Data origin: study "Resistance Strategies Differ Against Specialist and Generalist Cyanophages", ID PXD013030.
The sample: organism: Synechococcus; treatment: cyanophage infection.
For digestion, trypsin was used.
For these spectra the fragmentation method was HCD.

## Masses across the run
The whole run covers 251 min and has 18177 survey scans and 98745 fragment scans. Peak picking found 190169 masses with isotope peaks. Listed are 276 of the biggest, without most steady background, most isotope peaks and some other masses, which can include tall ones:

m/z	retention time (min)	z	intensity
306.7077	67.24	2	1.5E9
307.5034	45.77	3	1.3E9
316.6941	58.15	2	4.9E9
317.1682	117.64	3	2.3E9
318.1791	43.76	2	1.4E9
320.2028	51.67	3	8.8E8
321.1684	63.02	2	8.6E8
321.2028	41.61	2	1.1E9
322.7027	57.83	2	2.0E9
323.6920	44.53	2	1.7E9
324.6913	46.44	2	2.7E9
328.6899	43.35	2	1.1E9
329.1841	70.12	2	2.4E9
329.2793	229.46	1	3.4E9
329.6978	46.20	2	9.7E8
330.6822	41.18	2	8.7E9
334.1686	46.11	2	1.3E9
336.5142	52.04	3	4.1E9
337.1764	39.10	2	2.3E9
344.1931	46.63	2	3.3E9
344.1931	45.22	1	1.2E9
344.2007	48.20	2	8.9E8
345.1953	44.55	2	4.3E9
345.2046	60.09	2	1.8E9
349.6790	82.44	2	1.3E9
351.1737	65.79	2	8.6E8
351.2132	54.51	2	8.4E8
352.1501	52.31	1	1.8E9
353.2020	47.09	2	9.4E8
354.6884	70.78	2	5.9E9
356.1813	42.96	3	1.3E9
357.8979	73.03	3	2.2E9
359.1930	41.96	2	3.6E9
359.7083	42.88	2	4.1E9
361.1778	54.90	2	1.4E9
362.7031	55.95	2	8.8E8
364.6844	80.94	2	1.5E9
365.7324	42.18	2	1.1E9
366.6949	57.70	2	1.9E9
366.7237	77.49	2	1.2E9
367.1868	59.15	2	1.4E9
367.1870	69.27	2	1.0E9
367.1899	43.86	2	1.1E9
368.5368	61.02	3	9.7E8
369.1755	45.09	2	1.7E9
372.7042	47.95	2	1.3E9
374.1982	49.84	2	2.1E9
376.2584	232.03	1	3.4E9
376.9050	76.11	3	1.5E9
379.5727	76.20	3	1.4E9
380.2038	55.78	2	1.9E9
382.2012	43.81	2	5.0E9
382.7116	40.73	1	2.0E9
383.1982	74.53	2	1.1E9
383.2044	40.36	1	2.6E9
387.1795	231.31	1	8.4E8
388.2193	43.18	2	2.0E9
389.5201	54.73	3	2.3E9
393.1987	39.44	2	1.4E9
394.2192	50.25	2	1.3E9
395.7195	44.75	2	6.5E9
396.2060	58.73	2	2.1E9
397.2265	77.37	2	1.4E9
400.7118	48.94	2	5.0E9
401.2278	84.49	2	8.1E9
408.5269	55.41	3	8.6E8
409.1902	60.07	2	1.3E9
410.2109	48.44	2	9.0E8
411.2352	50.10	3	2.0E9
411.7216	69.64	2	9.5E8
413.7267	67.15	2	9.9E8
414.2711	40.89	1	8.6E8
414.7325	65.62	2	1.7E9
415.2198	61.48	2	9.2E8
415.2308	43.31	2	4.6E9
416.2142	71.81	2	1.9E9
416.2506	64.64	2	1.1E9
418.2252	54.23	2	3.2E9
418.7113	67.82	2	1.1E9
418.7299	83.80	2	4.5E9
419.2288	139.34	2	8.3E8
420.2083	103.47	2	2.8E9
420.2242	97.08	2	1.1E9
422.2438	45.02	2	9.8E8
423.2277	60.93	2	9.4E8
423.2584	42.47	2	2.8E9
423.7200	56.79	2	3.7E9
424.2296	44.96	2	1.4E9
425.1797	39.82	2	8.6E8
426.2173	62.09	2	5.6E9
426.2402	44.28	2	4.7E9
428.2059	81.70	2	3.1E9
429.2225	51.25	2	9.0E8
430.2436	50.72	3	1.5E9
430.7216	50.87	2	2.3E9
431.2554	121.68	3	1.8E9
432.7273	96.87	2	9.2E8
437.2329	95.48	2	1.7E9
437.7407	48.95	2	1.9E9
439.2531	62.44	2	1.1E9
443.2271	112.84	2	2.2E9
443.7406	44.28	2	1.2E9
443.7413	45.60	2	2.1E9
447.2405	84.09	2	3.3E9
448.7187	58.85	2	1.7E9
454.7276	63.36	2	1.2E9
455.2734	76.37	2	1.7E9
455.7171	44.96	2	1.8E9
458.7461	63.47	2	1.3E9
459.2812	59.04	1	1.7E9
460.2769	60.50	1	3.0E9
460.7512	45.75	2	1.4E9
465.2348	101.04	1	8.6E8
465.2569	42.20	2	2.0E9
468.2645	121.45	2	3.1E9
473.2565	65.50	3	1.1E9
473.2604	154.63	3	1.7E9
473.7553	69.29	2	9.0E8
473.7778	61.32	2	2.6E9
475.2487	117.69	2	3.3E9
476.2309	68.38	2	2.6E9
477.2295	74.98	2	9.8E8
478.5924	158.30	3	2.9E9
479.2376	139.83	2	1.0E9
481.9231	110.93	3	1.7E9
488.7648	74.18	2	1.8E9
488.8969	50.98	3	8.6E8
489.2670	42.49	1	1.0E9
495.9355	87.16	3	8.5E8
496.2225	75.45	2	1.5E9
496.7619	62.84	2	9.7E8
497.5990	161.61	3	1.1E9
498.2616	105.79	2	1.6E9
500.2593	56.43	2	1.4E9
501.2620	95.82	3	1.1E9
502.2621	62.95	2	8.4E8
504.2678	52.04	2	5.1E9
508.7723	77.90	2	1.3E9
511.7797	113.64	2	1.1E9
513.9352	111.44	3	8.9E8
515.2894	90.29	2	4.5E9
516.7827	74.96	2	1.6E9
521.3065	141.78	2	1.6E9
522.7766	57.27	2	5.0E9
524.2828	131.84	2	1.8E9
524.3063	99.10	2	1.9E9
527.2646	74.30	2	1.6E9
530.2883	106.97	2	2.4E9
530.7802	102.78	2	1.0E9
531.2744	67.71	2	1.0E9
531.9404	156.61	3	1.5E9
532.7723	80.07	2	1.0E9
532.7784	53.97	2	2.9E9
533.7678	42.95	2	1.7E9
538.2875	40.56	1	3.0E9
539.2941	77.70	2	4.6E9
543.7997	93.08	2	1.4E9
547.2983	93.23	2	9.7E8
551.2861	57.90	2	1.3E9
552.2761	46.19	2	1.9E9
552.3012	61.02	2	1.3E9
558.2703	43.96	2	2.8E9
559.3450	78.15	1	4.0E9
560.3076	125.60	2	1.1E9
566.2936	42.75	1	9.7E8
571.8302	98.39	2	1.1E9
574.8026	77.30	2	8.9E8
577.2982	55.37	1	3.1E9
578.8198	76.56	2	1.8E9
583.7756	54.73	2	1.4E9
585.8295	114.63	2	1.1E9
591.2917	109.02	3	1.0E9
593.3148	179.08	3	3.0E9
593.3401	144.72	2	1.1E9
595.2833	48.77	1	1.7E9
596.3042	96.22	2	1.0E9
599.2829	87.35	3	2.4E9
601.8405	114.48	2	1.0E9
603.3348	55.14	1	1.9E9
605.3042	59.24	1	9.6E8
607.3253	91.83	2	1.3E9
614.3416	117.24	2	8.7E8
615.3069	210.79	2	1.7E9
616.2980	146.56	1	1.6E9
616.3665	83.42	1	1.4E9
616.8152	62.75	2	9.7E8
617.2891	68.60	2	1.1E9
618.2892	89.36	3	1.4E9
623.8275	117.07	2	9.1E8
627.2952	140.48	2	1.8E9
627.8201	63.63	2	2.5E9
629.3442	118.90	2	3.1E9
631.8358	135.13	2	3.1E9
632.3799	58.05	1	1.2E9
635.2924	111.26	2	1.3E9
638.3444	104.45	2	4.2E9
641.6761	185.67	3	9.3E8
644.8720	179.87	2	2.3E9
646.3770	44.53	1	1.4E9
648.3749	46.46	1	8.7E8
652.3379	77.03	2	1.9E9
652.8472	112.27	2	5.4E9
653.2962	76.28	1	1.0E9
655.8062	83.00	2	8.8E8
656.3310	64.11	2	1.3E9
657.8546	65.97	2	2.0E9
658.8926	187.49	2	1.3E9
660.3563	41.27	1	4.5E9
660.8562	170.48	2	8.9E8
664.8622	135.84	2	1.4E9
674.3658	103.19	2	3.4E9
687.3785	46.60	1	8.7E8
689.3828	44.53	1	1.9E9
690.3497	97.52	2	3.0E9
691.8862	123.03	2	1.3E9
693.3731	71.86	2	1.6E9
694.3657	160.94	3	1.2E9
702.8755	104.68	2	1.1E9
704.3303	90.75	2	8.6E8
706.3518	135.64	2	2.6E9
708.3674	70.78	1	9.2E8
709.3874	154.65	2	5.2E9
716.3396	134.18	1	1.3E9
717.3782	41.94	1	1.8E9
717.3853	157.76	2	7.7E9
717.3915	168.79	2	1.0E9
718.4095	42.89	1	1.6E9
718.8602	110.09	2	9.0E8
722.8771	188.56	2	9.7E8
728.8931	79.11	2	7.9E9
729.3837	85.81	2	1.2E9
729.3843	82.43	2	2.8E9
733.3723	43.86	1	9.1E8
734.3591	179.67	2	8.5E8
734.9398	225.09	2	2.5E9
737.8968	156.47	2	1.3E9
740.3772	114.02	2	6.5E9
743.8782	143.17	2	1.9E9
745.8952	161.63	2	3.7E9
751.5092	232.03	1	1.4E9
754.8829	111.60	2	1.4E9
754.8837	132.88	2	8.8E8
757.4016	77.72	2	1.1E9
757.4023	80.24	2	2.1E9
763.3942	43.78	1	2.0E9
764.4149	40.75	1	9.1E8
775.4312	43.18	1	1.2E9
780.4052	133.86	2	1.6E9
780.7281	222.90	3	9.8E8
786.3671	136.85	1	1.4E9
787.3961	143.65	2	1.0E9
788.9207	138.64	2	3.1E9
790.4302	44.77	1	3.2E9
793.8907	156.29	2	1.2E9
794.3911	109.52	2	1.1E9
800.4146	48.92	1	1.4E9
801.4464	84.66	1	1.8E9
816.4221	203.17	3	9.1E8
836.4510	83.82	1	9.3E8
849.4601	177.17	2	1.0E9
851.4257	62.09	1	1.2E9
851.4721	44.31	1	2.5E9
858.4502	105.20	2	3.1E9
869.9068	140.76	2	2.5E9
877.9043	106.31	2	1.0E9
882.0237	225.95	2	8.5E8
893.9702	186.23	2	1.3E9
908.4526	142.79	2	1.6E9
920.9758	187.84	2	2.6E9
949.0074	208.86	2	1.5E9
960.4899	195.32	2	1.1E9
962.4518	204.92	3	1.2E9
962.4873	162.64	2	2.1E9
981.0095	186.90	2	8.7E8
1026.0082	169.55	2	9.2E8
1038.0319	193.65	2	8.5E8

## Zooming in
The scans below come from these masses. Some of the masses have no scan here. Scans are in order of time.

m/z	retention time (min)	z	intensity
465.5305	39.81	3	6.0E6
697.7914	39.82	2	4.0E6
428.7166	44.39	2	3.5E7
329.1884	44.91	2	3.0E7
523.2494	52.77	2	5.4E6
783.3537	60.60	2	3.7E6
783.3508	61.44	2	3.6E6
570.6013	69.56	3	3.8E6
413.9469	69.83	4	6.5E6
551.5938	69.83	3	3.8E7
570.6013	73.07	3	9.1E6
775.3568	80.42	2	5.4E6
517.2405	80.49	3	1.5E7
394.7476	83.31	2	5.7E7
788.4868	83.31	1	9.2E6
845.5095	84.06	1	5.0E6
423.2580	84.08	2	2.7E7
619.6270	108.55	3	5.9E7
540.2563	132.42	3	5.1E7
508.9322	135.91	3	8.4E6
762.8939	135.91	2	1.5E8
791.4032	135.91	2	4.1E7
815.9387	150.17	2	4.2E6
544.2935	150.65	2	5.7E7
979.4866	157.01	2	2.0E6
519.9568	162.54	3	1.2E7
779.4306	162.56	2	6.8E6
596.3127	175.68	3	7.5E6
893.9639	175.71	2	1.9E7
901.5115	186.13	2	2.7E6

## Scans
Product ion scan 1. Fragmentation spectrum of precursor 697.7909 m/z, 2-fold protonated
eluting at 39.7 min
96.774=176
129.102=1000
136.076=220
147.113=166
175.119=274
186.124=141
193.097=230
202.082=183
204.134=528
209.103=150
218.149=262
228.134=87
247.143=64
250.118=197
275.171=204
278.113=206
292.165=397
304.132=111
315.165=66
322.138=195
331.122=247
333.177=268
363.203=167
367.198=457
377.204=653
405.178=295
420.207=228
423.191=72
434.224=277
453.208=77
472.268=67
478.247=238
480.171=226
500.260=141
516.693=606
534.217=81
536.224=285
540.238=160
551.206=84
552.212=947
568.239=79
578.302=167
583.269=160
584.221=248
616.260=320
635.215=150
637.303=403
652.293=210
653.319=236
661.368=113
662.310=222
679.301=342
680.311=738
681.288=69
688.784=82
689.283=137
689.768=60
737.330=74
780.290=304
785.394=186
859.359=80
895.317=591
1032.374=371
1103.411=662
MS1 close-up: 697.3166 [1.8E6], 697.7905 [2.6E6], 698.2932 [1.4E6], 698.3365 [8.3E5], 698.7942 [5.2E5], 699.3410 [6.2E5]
Peaks accounted for:
ion	m/z
y1	175.119
y4	536.224
y6	780.290
y7	895.317
y8	1032.374
y8++	516.693
y9	1103.411
y9++	552.212
y10++	616.260
b2	292.165
b3	363.203
b4	500.260
b7	859.359
a4	472.268
p-H2O++	688.784
p-NH3++	689.283
Imm-Y	136.076
Best candidate: YKAHDEDNSC[+57.0215]R [firm, 99%]

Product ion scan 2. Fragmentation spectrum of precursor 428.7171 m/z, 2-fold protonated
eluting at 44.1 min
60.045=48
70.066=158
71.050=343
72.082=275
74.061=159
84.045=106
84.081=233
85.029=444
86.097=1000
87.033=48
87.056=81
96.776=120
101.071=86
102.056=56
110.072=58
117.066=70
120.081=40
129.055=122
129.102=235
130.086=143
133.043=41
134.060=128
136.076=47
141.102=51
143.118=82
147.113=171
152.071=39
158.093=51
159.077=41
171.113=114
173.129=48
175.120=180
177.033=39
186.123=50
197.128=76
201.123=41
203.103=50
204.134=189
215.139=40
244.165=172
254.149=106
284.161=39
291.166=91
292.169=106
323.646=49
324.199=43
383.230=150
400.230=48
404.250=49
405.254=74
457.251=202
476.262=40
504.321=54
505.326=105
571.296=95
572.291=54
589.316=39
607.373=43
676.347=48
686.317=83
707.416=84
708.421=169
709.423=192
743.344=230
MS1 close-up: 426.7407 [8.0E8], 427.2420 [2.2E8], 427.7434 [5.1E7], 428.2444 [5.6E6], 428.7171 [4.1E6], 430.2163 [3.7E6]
Peaks accounted for:
ion	m/z
y1	175.120
y3	400.230
y4	457.251
y5	571.296
y6	686.317
y7	743.344
b2	171.113
y1-NH3	158.093
a2	143.118
Imm-P	70.066
Imm-Q-NH3	84.045
Imm-L/I	86.097
Imm-N	87.056
Imm-Q	101.071
Best candidate: LGN[+0.9840]NGPQR [fair, 80%]; alternatively LGNN[+0.9840]GPQR [speculative, 15%]
The doubt is over which residue is modified.

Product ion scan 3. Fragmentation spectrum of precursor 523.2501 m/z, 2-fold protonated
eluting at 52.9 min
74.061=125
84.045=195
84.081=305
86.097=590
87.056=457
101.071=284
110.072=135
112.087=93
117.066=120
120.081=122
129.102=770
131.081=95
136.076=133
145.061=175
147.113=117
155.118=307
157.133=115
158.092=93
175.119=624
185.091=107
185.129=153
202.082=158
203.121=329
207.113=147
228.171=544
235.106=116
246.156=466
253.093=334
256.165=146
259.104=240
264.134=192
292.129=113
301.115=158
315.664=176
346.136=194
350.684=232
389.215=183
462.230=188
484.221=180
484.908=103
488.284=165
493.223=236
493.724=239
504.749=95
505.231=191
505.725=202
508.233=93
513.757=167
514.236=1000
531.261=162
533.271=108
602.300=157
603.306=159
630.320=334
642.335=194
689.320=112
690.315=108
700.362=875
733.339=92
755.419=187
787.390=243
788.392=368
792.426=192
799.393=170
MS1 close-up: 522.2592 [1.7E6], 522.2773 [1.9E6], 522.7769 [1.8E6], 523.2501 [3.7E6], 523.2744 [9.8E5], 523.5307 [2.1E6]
Peaks accounted for:
ion	m/z
y1	175.119
y3	389.215
y4	488.284
y5	603.306
y6	700.362
y6++	350.684
y7	787.390
b2	145.061
b3	259.104
b4	346.136
y1-NH3	158.092
a2	117.066
Imm-N	87.056
Imm-R-NH3	112.087
Best candidate: SGNSPDVVDR [firm, 99%]

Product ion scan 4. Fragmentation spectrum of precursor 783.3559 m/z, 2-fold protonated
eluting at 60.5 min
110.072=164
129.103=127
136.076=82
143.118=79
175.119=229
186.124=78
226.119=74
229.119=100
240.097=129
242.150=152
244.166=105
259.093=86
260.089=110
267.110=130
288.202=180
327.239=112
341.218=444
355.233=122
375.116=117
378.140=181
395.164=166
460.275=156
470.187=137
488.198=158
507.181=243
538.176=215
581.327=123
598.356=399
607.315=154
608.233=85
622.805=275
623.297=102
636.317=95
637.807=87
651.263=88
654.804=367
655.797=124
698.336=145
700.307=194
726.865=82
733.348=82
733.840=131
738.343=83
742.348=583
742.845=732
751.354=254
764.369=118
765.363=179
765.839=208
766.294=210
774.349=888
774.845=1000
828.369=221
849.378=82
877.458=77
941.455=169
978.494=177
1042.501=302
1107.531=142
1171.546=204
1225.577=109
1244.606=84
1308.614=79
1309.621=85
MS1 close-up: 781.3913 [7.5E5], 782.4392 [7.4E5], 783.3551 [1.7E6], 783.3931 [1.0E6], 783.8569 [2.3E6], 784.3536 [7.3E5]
Peaks accounted for:
ion	m/z
y1	175.119
y5	700.307
y6	828.369
y7	941.455
y8	1042.501
y9	1171.546
y10	1308.614
y10++	654.804
b3	395.164
b6	738.343
y6-CH4SO	764.369
y7-CH4SO	877.458
y10-CH4SO	1244.606
y10-CH4SO++	622.805
b2-H2O	240.097
b3-NH3	378.140
b4-NH3	507.181
b5-NH3	608.233
b7-NH3	849.378
p-CH4SO++	751.354
p-H2O++	774.349
p-NH3++	774.845
Imm-H	110.072
Imm-Y	136.076
y10 isotope	1309.621
Best candidate: QEHETLQSQYM[+15.9949]R [firm, 99%]

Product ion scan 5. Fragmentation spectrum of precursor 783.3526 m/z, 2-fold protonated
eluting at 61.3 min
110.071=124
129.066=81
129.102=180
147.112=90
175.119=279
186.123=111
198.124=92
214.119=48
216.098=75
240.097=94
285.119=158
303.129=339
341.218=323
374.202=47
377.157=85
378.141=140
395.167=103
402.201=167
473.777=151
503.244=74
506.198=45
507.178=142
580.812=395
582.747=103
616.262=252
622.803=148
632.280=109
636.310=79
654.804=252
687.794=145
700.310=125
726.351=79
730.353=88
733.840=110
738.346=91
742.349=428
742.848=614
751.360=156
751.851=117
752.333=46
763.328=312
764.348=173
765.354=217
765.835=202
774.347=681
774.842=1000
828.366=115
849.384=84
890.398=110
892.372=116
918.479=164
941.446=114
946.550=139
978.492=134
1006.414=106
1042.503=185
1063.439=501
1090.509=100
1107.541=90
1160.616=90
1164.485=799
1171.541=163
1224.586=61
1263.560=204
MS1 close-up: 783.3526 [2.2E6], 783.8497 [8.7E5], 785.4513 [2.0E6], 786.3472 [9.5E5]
Same precursor as scan 4. The peaks in common include that scan's b6, y1, y5, y6, y7, y8, y9 and y10++.
Peaks accounted for:
ion	m/z
y1	175.119
y5	700.310
y6	828.366
y7	941.446
y8	1042.503
y9	1171.541
y10++	654.804
b3	395.167
b6	738.346
y5-CH4SO	636.310
y9-CH4SO	1107.541
y10-CH4SO++	622.803
b2-H2O	240.097
b3-H2O	377.157
b3-NH3	378.141
b4-H2O	506.198
p-CH4SO++	751.360
p-H2O++	774.347
p-NH3++	774.842
Imm-H	110.071
Best candidate: QEHETLQSQYM[+15.9949]R [firm, 99%]
Further peaks fit a co-eluting peptide: SSQVTGNEFGSC[+57.0215]HR (2+, m/z 783.34): b3 303.129, b4 402.201, b5 503.244, y5 616.262, y6 763.328, y7 892.372, y8 1006.414, y9 1063.439, y10 1164.485, y11 1263.560

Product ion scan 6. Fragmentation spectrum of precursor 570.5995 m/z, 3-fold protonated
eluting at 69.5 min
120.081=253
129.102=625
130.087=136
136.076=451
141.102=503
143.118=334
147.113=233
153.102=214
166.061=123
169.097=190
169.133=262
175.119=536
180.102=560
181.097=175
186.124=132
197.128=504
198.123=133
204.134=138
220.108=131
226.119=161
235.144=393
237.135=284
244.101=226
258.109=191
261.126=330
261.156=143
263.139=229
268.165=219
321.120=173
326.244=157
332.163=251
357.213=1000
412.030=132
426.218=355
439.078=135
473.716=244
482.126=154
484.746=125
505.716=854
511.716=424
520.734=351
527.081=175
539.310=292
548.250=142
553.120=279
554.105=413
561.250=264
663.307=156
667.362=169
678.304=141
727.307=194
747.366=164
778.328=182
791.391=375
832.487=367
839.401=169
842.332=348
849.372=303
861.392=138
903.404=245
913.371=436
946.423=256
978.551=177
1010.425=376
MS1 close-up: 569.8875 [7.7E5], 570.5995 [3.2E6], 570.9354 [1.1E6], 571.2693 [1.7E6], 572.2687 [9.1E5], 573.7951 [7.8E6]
Peaks accounted for:
ion	m/z
y1	175.119
y3	426.218
y4	539.310
y5	667.362
b2-NH3	332.163
Imm-F	120.081
Imm-Y	136.076
Best candidate: K[+57.0215]YFSESDEQINHR [speculative, 10%]; alternatively [+57.0215]-KYFSESDEQINHR [speculative, 5%]; alternatively KYFSESDE[+57.0215]QINHR [speculative, 5%]; alternatively KYFSESD[+57.0215]EQINHR [speculative, 5%]
The doubt is over which residue is modified.

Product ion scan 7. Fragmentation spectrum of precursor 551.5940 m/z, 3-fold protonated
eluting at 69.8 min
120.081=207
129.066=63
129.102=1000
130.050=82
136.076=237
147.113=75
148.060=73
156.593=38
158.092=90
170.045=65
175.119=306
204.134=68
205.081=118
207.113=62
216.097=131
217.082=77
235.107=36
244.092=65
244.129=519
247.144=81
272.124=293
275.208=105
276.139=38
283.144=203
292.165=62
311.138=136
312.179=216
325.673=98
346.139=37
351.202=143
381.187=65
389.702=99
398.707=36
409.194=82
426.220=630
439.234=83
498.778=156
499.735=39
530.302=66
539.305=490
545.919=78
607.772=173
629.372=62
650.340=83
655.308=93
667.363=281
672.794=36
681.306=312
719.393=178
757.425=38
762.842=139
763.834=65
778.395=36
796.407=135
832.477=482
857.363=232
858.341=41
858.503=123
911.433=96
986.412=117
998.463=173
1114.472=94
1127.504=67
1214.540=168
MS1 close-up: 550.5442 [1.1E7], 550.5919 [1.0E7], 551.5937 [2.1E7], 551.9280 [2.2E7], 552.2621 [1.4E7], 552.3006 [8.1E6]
Peaks accounted for:
ion	m/z
y1	175.119
y2	312.179
y2++	156.593
y3	426.220
y4	539.305
y5	667.363
y6	796.407
y6++	398.707
y7	911.433
y8	998.463
y8++	499.735
y9	1127.504
y10	1214.540
y10++	607.772
y11++	681.306
y12++	762.842
b2	292.165
b3	439.234
b5	655.308
b7	857.363
b8	986.412
b9	1114.472
y1-NH3	158.092
y3-NH3	409.194
y5-NH3	650.340
y5-NH3++	325.673
y6-H2O	778.395
y6-H2O++	389.702
y11-NH3++	672.794
p-NH3+++	545.919
int(FS-CO)	207.113
int(SE)	217.082
int(FS)	235.107
int(YF-CO)	283.144
int(YF)	311.138
Imm-F	120.081
Imm-Y	136.076
Best candidate: KYFSESDEQINHR [firm, 99%]

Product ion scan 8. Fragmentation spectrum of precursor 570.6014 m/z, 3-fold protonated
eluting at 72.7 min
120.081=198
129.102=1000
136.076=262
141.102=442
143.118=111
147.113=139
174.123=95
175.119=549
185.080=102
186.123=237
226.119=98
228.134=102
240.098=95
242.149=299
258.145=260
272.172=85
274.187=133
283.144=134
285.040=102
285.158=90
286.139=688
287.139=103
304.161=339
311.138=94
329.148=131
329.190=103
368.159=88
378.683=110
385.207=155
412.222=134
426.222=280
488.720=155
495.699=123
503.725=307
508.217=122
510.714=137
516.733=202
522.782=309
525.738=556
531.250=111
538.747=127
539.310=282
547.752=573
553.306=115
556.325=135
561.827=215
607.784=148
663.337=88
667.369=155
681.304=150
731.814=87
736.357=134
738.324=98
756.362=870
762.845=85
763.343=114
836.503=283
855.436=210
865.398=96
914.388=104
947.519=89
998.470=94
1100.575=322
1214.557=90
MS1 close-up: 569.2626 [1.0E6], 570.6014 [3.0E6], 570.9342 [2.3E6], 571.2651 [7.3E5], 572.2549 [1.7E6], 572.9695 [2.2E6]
Relative to scan 7, this peptide measures about 57.02 Da heavier. Shared peaks include scan 7's y3, y4, y5, y8, y10, y10++, y11++ and y12++. Moved by the same mass: that scan's b7 to 914.388.
Peaks accounted for:
ion	m/z
y1	175.119
y3	426.222
y4	539.310
y5	667.369
y8	998.470
y10	1214.557
y10++	607.784
y11++	681.304
y12++	762.845
b7	914.388
b4-H2O++	283.144
Imm-F	120.081
Imm-Y	136.076
y12++ isotope	763.343
Best candidate: K[+57.0215]YFSESDEQINHR [tentative, 55%]; alternatively [+57.0215]-KYFSESDEQINHR [speculative, 30%]
The doubt is over which residue is modified.

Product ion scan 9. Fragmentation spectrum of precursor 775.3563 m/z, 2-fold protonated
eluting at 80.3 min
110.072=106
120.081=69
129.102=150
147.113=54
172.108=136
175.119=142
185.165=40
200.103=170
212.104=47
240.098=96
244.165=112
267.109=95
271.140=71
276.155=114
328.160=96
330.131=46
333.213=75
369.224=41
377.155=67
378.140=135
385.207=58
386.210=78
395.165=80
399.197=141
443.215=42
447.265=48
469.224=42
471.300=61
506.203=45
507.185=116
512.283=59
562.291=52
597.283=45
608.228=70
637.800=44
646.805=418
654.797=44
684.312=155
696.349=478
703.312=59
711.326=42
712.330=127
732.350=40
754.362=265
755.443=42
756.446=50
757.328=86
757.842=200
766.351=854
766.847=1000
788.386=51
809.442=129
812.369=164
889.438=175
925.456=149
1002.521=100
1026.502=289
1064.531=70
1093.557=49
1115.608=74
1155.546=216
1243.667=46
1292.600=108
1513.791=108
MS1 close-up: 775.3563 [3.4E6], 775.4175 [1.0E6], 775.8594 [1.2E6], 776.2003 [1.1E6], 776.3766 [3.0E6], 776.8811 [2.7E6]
Compared with scan 5, this peptide measures about 15.99 Da lighter. Shared peaks include that scan's b3 and y1. Shifted by that mass: that scan's y5 to 684.312, y6 to 812.369, y7 to 925.456, y8 to 1026.502, y9 to 1155.546.
Peaks accounted for:
ion	m/z
y1	175.119
y3	469.224
y4	597.283
y5	684.312
y6	812.369
y7	925.456
y8	1026.502
y9	1155.546
y10	1292.600
y10++	646.805
y11++	711.326
b3	395.165
y10-H2O++	637.800
b2-H2O	240.098
b3-H2O	377.155
b3-NH3	378.140
b4-H2O	506.203
b4-NH3	507.185
b5-NH3	608.228
p-H2O++	766.351
p-NH3++	766.847
int(EH)	267.109
Imm-H	110.072
Best candidate: QEHETLQSQYMR [firm, 99%]

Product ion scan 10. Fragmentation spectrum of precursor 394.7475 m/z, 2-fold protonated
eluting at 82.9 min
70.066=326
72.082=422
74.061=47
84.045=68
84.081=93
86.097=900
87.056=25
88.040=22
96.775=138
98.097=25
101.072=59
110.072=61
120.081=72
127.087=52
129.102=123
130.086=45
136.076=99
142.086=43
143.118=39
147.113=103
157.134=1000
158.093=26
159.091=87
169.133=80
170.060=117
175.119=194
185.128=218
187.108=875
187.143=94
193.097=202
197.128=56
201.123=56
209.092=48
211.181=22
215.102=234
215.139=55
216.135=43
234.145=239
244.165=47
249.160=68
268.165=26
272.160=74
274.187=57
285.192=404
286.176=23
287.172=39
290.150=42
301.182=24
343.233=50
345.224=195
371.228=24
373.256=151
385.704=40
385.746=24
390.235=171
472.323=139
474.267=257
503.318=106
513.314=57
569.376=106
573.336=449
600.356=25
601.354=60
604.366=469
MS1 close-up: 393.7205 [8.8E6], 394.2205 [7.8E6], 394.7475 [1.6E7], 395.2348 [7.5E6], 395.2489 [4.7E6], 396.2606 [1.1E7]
Peaks accounted for:
ion	m/z
y1	147.113
y2	234.145
y4	390.235
y5	503.318
y6	604.366
b2	185.128
b3	286.176
y1-H2O	129.102
y1-NH3	130.086
y2-H2O	216.135
y4-NH3++	187.108
b3-H2O	268.165
a2	157.134
p-H2O++	385.746
int(IT-CO)	187.143
int(IT-H2O)	197.128
int(IT)	215.139
int(TLG)	272.160
int(TLGV)	371.228
Imm-V	72.082
Imm-T	74.061
Imm-K-NH3	84.081
Imm-L/I	86.097
Best candidate: AITLGVSK [good, 95%]

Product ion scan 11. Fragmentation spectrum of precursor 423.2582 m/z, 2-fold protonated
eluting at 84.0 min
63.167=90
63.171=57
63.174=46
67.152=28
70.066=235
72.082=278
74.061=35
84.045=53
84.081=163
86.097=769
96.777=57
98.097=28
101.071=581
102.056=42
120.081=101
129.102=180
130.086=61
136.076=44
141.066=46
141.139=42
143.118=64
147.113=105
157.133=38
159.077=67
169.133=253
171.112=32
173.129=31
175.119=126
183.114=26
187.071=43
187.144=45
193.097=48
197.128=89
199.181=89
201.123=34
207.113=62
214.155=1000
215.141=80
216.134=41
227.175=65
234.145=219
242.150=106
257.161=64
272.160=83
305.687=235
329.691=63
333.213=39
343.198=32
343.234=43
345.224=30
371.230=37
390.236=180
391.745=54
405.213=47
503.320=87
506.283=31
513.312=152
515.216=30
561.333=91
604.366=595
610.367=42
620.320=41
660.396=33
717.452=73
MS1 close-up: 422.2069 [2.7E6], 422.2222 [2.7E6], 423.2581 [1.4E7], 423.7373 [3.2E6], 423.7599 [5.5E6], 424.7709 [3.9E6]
Against scan 10, this peptide measures about 57.02 Da heavier. The peaks in common include that scan's y1, y2, y4, y5 and y6. Shifted by that mass: that scan's b2 to 242.150, b3 to 343.198.
Peaks accounted for:
ion	m/z
y1	147.113
y2	234.145
y3	333.213
y4	390.236
y5	503.320
y6	604.366
y7	717.452
b2	242.150
b3	343.198
y1-H2O	129.102
y1-NH3	130.086
y2-H2O	216.134
a1	101.071
a2	214.155
int(LG-CO)	143.118
int(LG)	171.112
int(IT-CO)	187.144
int(IT-H2O)	197.128
int(IT)	215.141
int(TLG)	272.160
int(TLGV)	371.230
Imm-V	72.082
Imm-T	74.061
Imm-K-NH3	84.081
Imm-L/I	86.097
Best candidate: [+57.0215]-AITLGVSK [good, 90%]

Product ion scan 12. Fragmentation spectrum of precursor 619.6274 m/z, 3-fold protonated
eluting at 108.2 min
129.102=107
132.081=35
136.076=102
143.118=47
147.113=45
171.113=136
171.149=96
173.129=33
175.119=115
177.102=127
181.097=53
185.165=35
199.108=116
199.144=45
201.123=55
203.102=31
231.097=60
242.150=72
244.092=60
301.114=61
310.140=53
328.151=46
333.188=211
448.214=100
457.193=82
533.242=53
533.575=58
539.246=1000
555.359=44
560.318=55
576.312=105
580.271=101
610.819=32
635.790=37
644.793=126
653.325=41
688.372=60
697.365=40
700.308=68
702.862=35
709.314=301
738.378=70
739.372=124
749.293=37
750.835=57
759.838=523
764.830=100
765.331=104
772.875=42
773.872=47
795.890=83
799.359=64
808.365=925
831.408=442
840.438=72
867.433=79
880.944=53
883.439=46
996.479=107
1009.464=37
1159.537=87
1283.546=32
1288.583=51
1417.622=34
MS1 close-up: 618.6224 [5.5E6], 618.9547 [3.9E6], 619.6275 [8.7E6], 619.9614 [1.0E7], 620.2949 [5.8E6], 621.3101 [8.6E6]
Peaks accounted for:
ion	m/z
y1	175.119
y3	333.188
y4	448.214
y5	576.312
y6	739.372
y7	867.433
y8	996.479
y9	1159.537
y9++	580.271
y10	1288.583
y10++	644.793
y11	1417.622
y11++	709.314
y12++	759.838
y13++	808.365
y13+++	539.246
b3	242.150
y10-H2O++	635.790
y11-H2O++	700.308
y12-H2O++	750.835
y13-H2O++	799.359
int(GI-CO)	143.118
int(GI)	171.113
int(PT-H2O)	181.097
int(PT)	199.108
int(TE-CO)	203.102
int(TE)	231.097
int(PTE-H2O)	310.140
int(PTE)	328.151
int(PTEE)	457.193
Imm-Y	136.076
Best candidate: AGIPTEEYEQYKDGTR [firm, 99%]

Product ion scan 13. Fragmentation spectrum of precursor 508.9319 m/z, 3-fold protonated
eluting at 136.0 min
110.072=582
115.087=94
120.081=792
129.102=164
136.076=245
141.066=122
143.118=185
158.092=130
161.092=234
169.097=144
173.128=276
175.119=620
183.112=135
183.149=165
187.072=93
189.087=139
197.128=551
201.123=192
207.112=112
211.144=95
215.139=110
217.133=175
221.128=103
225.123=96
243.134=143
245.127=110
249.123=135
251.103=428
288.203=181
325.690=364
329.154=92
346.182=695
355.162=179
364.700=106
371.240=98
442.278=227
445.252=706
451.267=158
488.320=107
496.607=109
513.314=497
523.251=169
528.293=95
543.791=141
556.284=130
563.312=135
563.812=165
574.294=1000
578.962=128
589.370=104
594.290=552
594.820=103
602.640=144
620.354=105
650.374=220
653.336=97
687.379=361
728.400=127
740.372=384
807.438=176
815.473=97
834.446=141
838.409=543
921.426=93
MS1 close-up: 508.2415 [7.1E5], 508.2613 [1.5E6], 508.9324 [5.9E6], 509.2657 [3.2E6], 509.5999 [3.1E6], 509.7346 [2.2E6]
Peaks accounted for:
ion	m/z
y1	175.119
y3	346.182
y4	445.252
y5	574.294
y6	687.379
y7	834.446
b2	169.097
b6	523.251
b7	594.290
b9	838.409
y1-NH3	158.092
y3-NH3	329.154
y5-H2O	556.284
int(GE)	187.072
int(IE-CO)	215.139
int(PF-CO)	217.133
int(IE-H2O)	225.123
int(IE)	243.134
int(PF)	245.127
int(APGE)	355.162
Imm-F	120.081
Best candidate: APAPGEAPFIEVGNR [firm, 99%]

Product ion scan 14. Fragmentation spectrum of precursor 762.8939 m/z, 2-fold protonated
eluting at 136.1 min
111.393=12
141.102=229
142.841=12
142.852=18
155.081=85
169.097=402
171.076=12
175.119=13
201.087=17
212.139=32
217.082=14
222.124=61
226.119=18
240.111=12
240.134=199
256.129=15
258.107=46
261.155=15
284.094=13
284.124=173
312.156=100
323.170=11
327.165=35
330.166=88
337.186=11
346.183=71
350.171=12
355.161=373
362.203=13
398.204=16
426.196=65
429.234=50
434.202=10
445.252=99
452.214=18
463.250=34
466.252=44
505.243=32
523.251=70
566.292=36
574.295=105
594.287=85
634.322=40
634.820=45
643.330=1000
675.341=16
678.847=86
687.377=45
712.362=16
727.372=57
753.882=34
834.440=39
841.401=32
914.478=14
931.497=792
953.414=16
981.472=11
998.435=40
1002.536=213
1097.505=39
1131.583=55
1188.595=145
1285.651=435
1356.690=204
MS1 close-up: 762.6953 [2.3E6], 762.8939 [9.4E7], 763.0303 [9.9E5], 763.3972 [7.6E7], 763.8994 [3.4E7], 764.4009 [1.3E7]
Same neutral mass as scan 13, at another charge and at about the same time. Recurring here: scan 13's b6, b7, y1, y3, y4, y5, y6 and y7.
Peaks accounted for:
ion	m/z
y1	175.119
y3	346.183
y4	445.252
y5	574.295
y6	687.377
y7	834.440
y8	931.497
y8++	466.252
y9	1002.536
y10	1131.583
y10++	566.292
y11	1188.595
y12	1285.651
y12++	643.330
y13	1356.690
y13++	678.847
y14++	727.372
b2	169.097
b3	240.134
b4	337.186
b6	523.251
b7	594.287
y8-NH3	914.478
y12-H2O++	634.322
y12-NH3++	634.820
b3-H2O	222.124
b6-H2O	505.243
a2	141.102
a3	212.139
p-H2O++	753.882
int(PG)	155.081
int(EA)	201.087
int(APG)	226.119
int(GEA)	258.107
int(PGE)	284.124
int(PAPG)	323.170
int(APGE)	355.161
int(PAPGE)	452.214
Best candidate: APAPGEAPFIEVGNR [firm, 99%]

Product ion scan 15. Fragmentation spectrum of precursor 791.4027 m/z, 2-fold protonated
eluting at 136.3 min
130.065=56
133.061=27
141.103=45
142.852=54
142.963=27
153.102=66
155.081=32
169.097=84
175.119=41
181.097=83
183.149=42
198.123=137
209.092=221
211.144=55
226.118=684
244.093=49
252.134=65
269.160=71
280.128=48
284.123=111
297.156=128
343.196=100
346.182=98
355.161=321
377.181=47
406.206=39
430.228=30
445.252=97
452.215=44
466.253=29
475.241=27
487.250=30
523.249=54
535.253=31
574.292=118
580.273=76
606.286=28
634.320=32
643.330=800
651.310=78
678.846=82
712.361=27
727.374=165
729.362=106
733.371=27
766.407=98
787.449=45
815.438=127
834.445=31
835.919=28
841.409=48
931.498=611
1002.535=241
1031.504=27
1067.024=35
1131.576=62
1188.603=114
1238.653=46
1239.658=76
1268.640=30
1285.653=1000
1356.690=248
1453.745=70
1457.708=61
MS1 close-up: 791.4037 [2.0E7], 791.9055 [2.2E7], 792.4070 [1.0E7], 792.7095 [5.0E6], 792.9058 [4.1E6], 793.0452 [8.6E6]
Compared with scan 13, the neutral mass is about 57.02 Da heavier. The peaks in common include scan 13's y1, y3, y4, y5 and y7. Moved by the same mass: that scan's b2 to 226.118, b6 to 580.273, b7 to 651.310.
Peaks accounted for:
ion	m/z
y1	175.119
y3	346.182
y4	445.252
y5	574.292
y7	834.445
y8	931.498
y8++	466.253
y9	1002.535
y10	1131.576
y11	1188.603
y12	1285.653
y12++	643.330
y13	1356.690
y13++	678.846
y14	1453.745
y14++	727.374
b2	226.118
b3	297.156
b6	580.273
b7	651.310
y12-H2O++	634.320
a2	198.123
a3	269.160
int(PA-CO)	141.103
int(PG)	155.081
int(PA)	169.097
int(PGE)	284.123
int(APGE)	355.161
int(PAPGE)	452.215
int(PAPGEA)	523.249
Best candidate: [+57.0215]-APAPGEAPFIEVGNR [fair, 70%]

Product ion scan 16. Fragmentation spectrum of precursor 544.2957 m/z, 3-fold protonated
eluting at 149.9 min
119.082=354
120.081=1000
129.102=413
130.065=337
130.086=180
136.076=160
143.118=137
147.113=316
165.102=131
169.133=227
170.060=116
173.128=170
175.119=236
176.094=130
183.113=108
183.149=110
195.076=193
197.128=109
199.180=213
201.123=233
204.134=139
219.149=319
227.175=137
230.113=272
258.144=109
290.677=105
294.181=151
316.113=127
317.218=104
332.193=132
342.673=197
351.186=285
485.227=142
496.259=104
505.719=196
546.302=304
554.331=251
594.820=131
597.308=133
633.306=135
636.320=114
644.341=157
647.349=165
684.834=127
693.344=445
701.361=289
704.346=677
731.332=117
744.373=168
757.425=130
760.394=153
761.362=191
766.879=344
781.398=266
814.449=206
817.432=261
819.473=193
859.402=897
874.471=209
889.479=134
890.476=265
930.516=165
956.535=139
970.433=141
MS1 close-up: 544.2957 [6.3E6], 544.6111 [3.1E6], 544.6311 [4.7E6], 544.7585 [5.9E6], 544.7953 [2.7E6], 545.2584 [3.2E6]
Peaks accounted for:
ion	m/z
y1	147.113
y5	633.306
y6	704.346
y7	817.432
y8	930.516
y11++	644.341
b5	554.331
b6	701.361
b6++	351.186
b7	814.449
y1-H2O	129.102
y1-NH3	130.086
y2-H2O	258.144
b6-NH3++	342.673
int(AED)	316.113
Best candidate: [+57.0215]-TGKPLM[+15.9949]IIAEDIEK [tentative, 45%]; alternatively TGK[+57.0215]PLM[+15.9949]IIAEDIEK [speculative, 25%]
The doubt is over which residue is modified.

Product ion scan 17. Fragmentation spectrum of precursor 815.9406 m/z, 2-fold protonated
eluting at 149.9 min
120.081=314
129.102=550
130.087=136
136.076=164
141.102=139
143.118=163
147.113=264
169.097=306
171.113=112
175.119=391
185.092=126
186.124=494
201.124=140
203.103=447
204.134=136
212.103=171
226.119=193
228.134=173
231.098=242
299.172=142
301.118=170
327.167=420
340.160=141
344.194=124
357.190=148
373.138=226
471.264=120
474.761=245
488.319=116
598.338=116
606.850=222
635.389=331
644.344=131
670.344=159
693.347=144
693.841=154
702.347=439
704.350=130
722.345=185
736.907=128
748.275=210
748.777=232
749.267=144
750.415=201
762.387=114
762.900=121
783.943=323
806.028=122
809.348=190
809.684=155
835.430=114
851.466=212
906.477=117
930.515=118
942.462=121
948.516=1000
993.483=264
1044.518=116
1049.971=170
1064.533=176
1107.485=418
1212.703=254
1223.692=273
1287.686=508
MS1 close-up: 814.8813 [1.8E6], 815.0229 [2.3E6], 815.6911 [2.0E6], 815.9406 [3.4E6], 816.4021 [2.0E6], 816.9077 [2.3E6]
Peaks accounted for:
ion	m/z
y1	147.113
y6	704.350
y8	930.515
y11	1287.686
y11++	644.344
y13++	736.907
b3	344.194
y1-H2O	129.102
y1-NH3	130.087
y11-CH4SO	1223.692
b3-NH3	327.167
p-CH4SO++	783.943
Best candidate: [+57.0215]-TGKPLM[+15.9949]IIAEDIEK [speculative, 20%]; alternatively TGK[+57.0215]PLM[+15.9949]IIAEDIEK [speculative, 15%]
The doubt is over which residue is modified.

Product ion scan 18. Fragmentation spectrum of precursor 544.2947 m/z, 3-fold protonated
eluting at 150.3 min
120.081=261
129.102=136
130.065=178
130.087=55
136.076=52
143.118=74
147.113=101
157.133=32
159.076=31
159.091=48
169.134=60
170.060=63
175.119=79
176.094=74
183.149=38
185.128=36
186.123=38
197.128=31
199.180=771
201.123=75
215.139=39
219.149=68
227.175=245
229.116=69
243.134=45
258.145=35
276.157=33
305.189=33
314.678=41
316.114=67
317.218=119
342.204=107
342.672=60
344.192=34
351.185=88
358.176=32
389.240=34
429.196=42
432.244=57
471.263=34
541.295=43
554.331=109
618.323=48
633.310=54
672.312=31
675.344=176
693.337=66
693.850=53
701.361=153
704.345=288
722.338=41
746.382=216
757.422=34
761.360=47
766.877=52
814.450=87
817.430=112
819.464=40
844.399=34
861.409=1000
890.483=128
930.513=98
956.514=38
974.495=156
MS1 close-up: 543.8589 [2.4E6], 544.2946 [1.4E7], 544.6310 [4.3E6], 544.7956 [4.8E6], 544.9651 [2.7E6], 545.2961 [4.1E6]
Peaks accounted for:
ion	m/z
y1	147.113
y2	276.157
y3	389.240
y5	633.310
y6	704.345
y7	817.430
y8	930.513
b1	159.076
b3	344.192
b5	554.331
b6	701.361
b6++	351.185
b7	814.450
y1-H2O	129.102
y1-NH3	130.087
y2-H2O	258.145
b6-NH3++	342.672
int(AED)	316.114
int(PLM[+15.9949])	358.176
int(IAED)	429.196
int(PLM[+15.9949]I)	471.263
Best candidate: [+57.0215]-TGKPLM[+15.9949]IIAEDIEK [tentative, 55%]; alternatively TGK[+57.0215]PLM[+15.9949]IIAEDIEK [speculative, 20%]
The doubt is over which residue is modified.

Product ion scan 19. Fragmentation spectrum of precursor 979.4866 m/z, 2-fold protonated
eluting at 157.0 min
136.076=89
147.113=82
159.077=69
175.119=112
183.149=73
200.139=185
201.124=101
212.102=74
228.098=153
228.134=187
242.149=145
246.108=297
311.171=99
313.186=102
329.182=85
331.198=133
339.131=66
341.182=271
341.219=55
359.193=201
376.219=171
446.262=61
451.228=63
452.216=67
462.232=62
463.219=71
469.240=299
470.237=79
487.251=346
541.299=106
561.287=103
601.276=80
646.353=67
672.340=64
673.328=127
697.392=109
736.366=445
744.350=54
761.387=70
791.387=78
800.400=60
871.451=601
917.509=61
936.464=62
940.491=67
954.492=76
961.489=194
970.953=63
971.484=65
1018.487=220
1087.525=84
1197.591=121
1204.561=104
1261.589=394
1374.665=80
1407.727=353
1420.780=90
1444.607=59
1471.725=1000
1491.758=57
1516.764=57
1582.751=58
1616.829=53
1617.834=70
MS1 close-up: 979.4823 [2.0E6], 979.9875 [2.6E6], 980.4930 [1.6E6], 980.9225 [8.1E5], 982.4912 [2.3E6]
Peaks accounted for:
ion	m/z
y1	147.113
y4	446.262
y5	561.287
y8	871.451
y9	1018.487
y10	1204.561
y11	1261.589
y12	1374.665
y13	1471.725
y13++	736.366
y14++	800.400
b2	159.077
b3	246.108
b4	359.193
b5	487.251
b7	697.392
b9	940.491
b10	1087.525
y9-CH4SO	954.492
y11-CH4SO	1197.591
y13-CH4SO	1407.727
y14-NH3	1582.751
y14-H2O++	791.387
b3-H2O	228.098
b4-H2O	341.182
b5-H2O	469.240
a4	331.198
int(SL)	201.124
int(PN)	212.102
int(LQ)	242.149
int(PNV)	311.171
int(SLQ)	329.182
Best candidate: TGSLQPIGWM[+15.9949]PNVDEAVK [firm, 99%]

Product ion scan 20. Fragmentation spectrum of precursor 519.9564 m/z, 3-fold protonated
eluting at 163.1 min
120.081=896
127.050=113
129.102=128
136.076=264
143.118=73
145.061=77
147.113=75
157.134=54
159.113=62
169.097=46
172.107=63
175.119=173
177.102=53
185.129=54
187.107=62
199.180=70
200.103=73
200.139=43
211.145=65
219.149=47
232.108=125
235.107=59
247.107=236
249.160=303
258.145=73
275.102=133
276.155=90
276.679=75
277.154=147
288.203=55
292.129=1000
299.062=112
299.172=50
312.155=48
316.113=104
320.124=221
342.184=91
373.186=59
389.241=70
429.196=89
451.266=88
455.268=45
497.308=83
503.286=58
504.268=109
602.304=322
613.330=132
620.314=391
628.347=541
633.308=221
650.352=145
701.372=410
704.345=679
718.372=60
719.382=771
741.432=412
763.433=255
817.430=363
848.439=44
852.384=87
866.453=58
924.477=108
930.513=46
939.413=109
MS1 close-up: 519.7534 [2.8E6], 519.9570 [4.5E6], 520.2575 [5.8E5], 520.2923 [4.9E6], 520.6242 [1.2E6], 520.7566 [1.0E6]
Peaks accounted for:
ion	m/z
y1	147.113
y2	276.155
y3	389.241
y4	504.268
y5	633.308
y6	704.345
y7	817.430
y8	930.513
b5	497.308
b5++	249.160
b6	628.347
b7	741.432
y1-H2O	129.102
y2-H2O	258.145
int(AED)	316.113
int(PLM)	342.184
int(IAED)	429.196
int(PLMI)	455.268
Best candidate: TGKPLMIIAEDIEK [firm, 99%]

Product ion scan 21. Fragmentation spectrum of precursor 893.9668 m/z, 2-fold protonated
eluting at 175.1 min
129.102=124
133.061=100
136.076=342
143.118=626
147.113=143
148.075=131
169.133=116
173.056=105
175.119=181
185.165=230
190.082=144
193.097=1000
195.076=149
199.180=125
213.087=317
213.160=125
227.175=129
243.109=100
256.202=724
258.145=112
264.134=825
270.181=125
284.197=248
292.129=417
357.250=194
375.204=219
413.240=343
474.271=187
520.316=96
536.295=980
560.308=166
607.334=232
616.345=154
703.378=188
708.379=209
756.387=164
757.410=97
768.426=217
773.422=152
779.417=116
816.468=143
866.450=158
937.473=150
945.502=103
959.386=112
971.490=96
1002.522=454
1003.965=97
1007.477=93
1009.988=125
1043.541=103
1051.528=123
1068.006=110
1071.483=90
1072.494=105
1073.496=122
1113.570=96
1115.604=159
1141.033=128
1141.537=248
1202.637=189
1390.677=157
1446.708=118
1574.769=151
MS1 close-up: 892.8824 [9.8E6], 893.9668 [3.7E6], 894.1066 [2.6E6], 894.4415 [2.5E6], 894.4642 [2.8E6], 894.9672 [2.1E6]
Peaks accounted for:
ion	m/z
y1	175.119
y6	616.345
y7	703.378
y9	945.502
y10	1002.522
y11	1115.604
y12	1202.637
y14	1446.708
y16	1574.769
b2	213.160
b3	270.181
a2	185.165
Best candidate: VIGADESLGELSGLAAER [firm, 99%]

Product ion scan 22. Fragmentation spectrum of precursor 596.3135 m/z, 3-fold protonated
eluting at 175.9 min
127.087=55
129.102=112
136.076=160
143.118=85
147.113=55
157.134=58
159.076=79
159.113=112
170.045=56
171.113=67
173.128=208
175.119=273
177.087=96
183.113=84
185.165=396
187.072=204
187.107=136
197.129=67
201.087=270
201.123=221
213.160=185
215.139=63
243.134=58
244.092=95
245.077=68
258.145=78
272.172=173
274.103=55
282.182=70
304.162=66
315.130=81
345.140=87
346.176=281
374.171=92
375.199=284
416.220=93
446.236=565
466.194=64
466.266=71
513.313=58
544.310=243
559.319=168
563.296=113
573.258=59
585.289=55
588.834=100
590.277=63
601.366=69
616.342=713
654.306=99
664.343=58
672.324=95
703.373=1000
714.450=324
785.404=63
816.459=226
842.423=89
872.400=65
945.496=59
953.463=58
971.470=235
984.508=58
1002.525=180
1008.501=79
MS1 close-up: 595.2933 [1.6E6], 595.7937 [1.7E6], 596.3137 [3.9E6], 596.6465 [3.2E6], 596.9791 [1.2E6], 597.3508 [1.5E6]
The same neutral mass as scan 21, in a different charge state. The peaks in common include scan 21's b2, y1, y6, y7, y9 and y10.
Peaks accounted for:
ion	m/z
y1	175.119
y2	304.162
y3	375.199
y4	446.236
y5	559.319
y6	616.342
y7	703.373
y8	816.459
y9	945.496
y10	1002.525
b2	213.160
b6	585.289
b7	672.324
b8	785.404
b9	842.423
b10	971.470
y10-H2O	984.508
b7-H2O	654.306
b10-H2O	953.463
a2	185.165
int(IG-CO)	143.118
int(AD-CO)	159.076
int(IG)	171.113
int(SL-CO)	173.128
int(SL-H2O)	183.113
int(AD)	187.072
int(AE)	201.087
int(SL)	201.123
int(EL-CO)	215.139
int(EL)	243.134
int(GAD)	244.092
int(DE)	245.077
int(SLG)	258.145
Best candidate: VIGADESLGELSGLAAER [firm, 99%]

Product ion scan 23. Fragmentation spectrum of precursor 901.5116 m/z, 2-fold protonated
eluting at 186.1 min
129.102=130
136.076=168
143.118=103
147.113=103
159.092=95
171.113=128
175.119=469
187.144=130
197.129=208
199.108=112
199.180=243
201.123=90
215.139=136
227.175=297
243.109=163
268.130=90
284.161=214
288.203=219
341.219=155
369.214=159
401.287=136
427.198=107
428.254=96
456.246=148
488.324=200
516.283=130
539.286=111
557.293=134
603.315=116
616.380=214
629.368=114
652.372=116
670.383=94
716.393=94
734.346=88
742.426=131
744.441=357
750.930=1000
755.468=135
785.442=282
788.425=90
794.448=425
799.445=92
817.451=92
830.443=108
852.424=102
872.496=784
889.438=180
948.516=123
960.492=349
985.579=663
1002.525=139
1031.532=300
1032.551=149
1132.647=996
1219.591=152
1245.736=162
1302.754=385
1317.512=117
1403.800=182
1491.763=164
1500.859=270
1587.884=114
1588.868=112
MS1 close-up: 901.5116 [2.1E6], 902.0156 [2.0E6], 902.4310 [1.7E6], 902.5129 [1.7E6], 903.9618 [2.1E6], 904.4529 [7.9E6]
Peaks accounted for:
ion	m/z
y1	175.119
y2	288.203
y3	401.287
y4	488.324
y5	616.380
y6	744.441
y7	872.496
y8	985.579
y9	1132.647
y10	1245.736
y11	1302.754
y12	1403.800
y13	1500.859
y13++	750.930
y14	1587.884
y14++	794.448
b2	215.139
b6	557.293
b7	670.383
b8	817.451
y13-NH3++	742.426
y14-H2O++	785.442
b2-H2O	197.129
b3-H2O	284.161
b6-H2O	539.286
b7-H2O	652.372
b8-H2O	799.445
a2	187.144
int(GL-CO)	143.118
int(GL)	171.113
int(PT)	199.108
int(LL-CO)	199.180
int(SL)	201.123
int(LL)	227.175
int(PTGL)	369.214
int(PTGLF)	516.283
int(PTGLFI)	629.368
Best candidate: ITSPTGLFIQQQSLLR [firm, 99%]

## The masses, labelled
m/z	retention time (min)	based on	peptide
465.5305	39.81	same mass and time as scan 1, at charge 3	YKAHDEDNSC[+57.0215]R
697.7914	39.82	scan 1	YKAHDEDNSC[+57.0215]R
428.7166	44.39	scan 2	LGN[+0.9840]NGPQR (site uncertain)
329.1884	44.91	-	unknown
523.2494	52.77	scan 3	SGNSPDVVDR
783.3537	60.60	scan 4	QEHETLQSQYM[+15.9949]R
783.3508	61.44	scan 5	QEHETLQSQYM[+15.9949]R
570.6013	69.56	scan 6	K[+57.0215]YFSESDEQINHR (only a guess)
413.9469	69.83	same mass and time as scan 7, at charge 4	KYFSESDEQINHR
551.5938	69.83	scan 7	KYFSESDEQINHR
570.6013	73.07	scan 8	K[+57.0215]YFSESDEQINHR (site uncertain)
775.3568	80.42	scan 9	QEHETLQSQYMR
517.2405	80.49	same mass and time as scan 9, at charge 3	QEHETLQSQYMR
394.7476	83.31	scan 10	AITLGVSK
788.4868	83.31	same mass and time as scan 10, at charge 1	AITLGVSK
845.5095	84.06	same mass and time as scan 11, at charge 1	[+57.0215]-AITLGVSK
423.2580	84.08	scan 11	[+57.0215]-AITLGVSK
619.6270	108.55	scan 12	AGIPTEEYEQYKDGTR
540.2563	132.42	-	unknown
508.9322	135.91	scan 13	APAPGEAPFIEVGNR
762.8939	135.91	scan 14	APAPGEAPFIEVGNR
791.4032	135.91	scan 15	[+57.0215]-APAPGEAPFIEVGNR (uncertain)
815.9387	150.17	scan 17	[+57.0215]-TGKPLM[+15.9949]IIAEDIEK (only a guess)
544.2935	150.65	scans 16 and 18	[+57.0215]-TGKPLM[+15.9949]IIAEDIEK (uncertain)
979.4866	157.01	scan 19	TGSLQPIGWM[+15.9949]PNVDEAVK
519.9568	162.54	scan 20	TGKPLMIIAEDIEK
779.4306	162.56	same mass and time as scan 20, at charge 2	TGKPLMIIAEDIEK
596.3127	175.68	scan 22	VIGADESLGELSGLAAER
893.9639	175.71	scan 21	VIGADESLGELSGLAAER
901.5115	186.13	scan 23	ITSPTGLFIQQQSLLR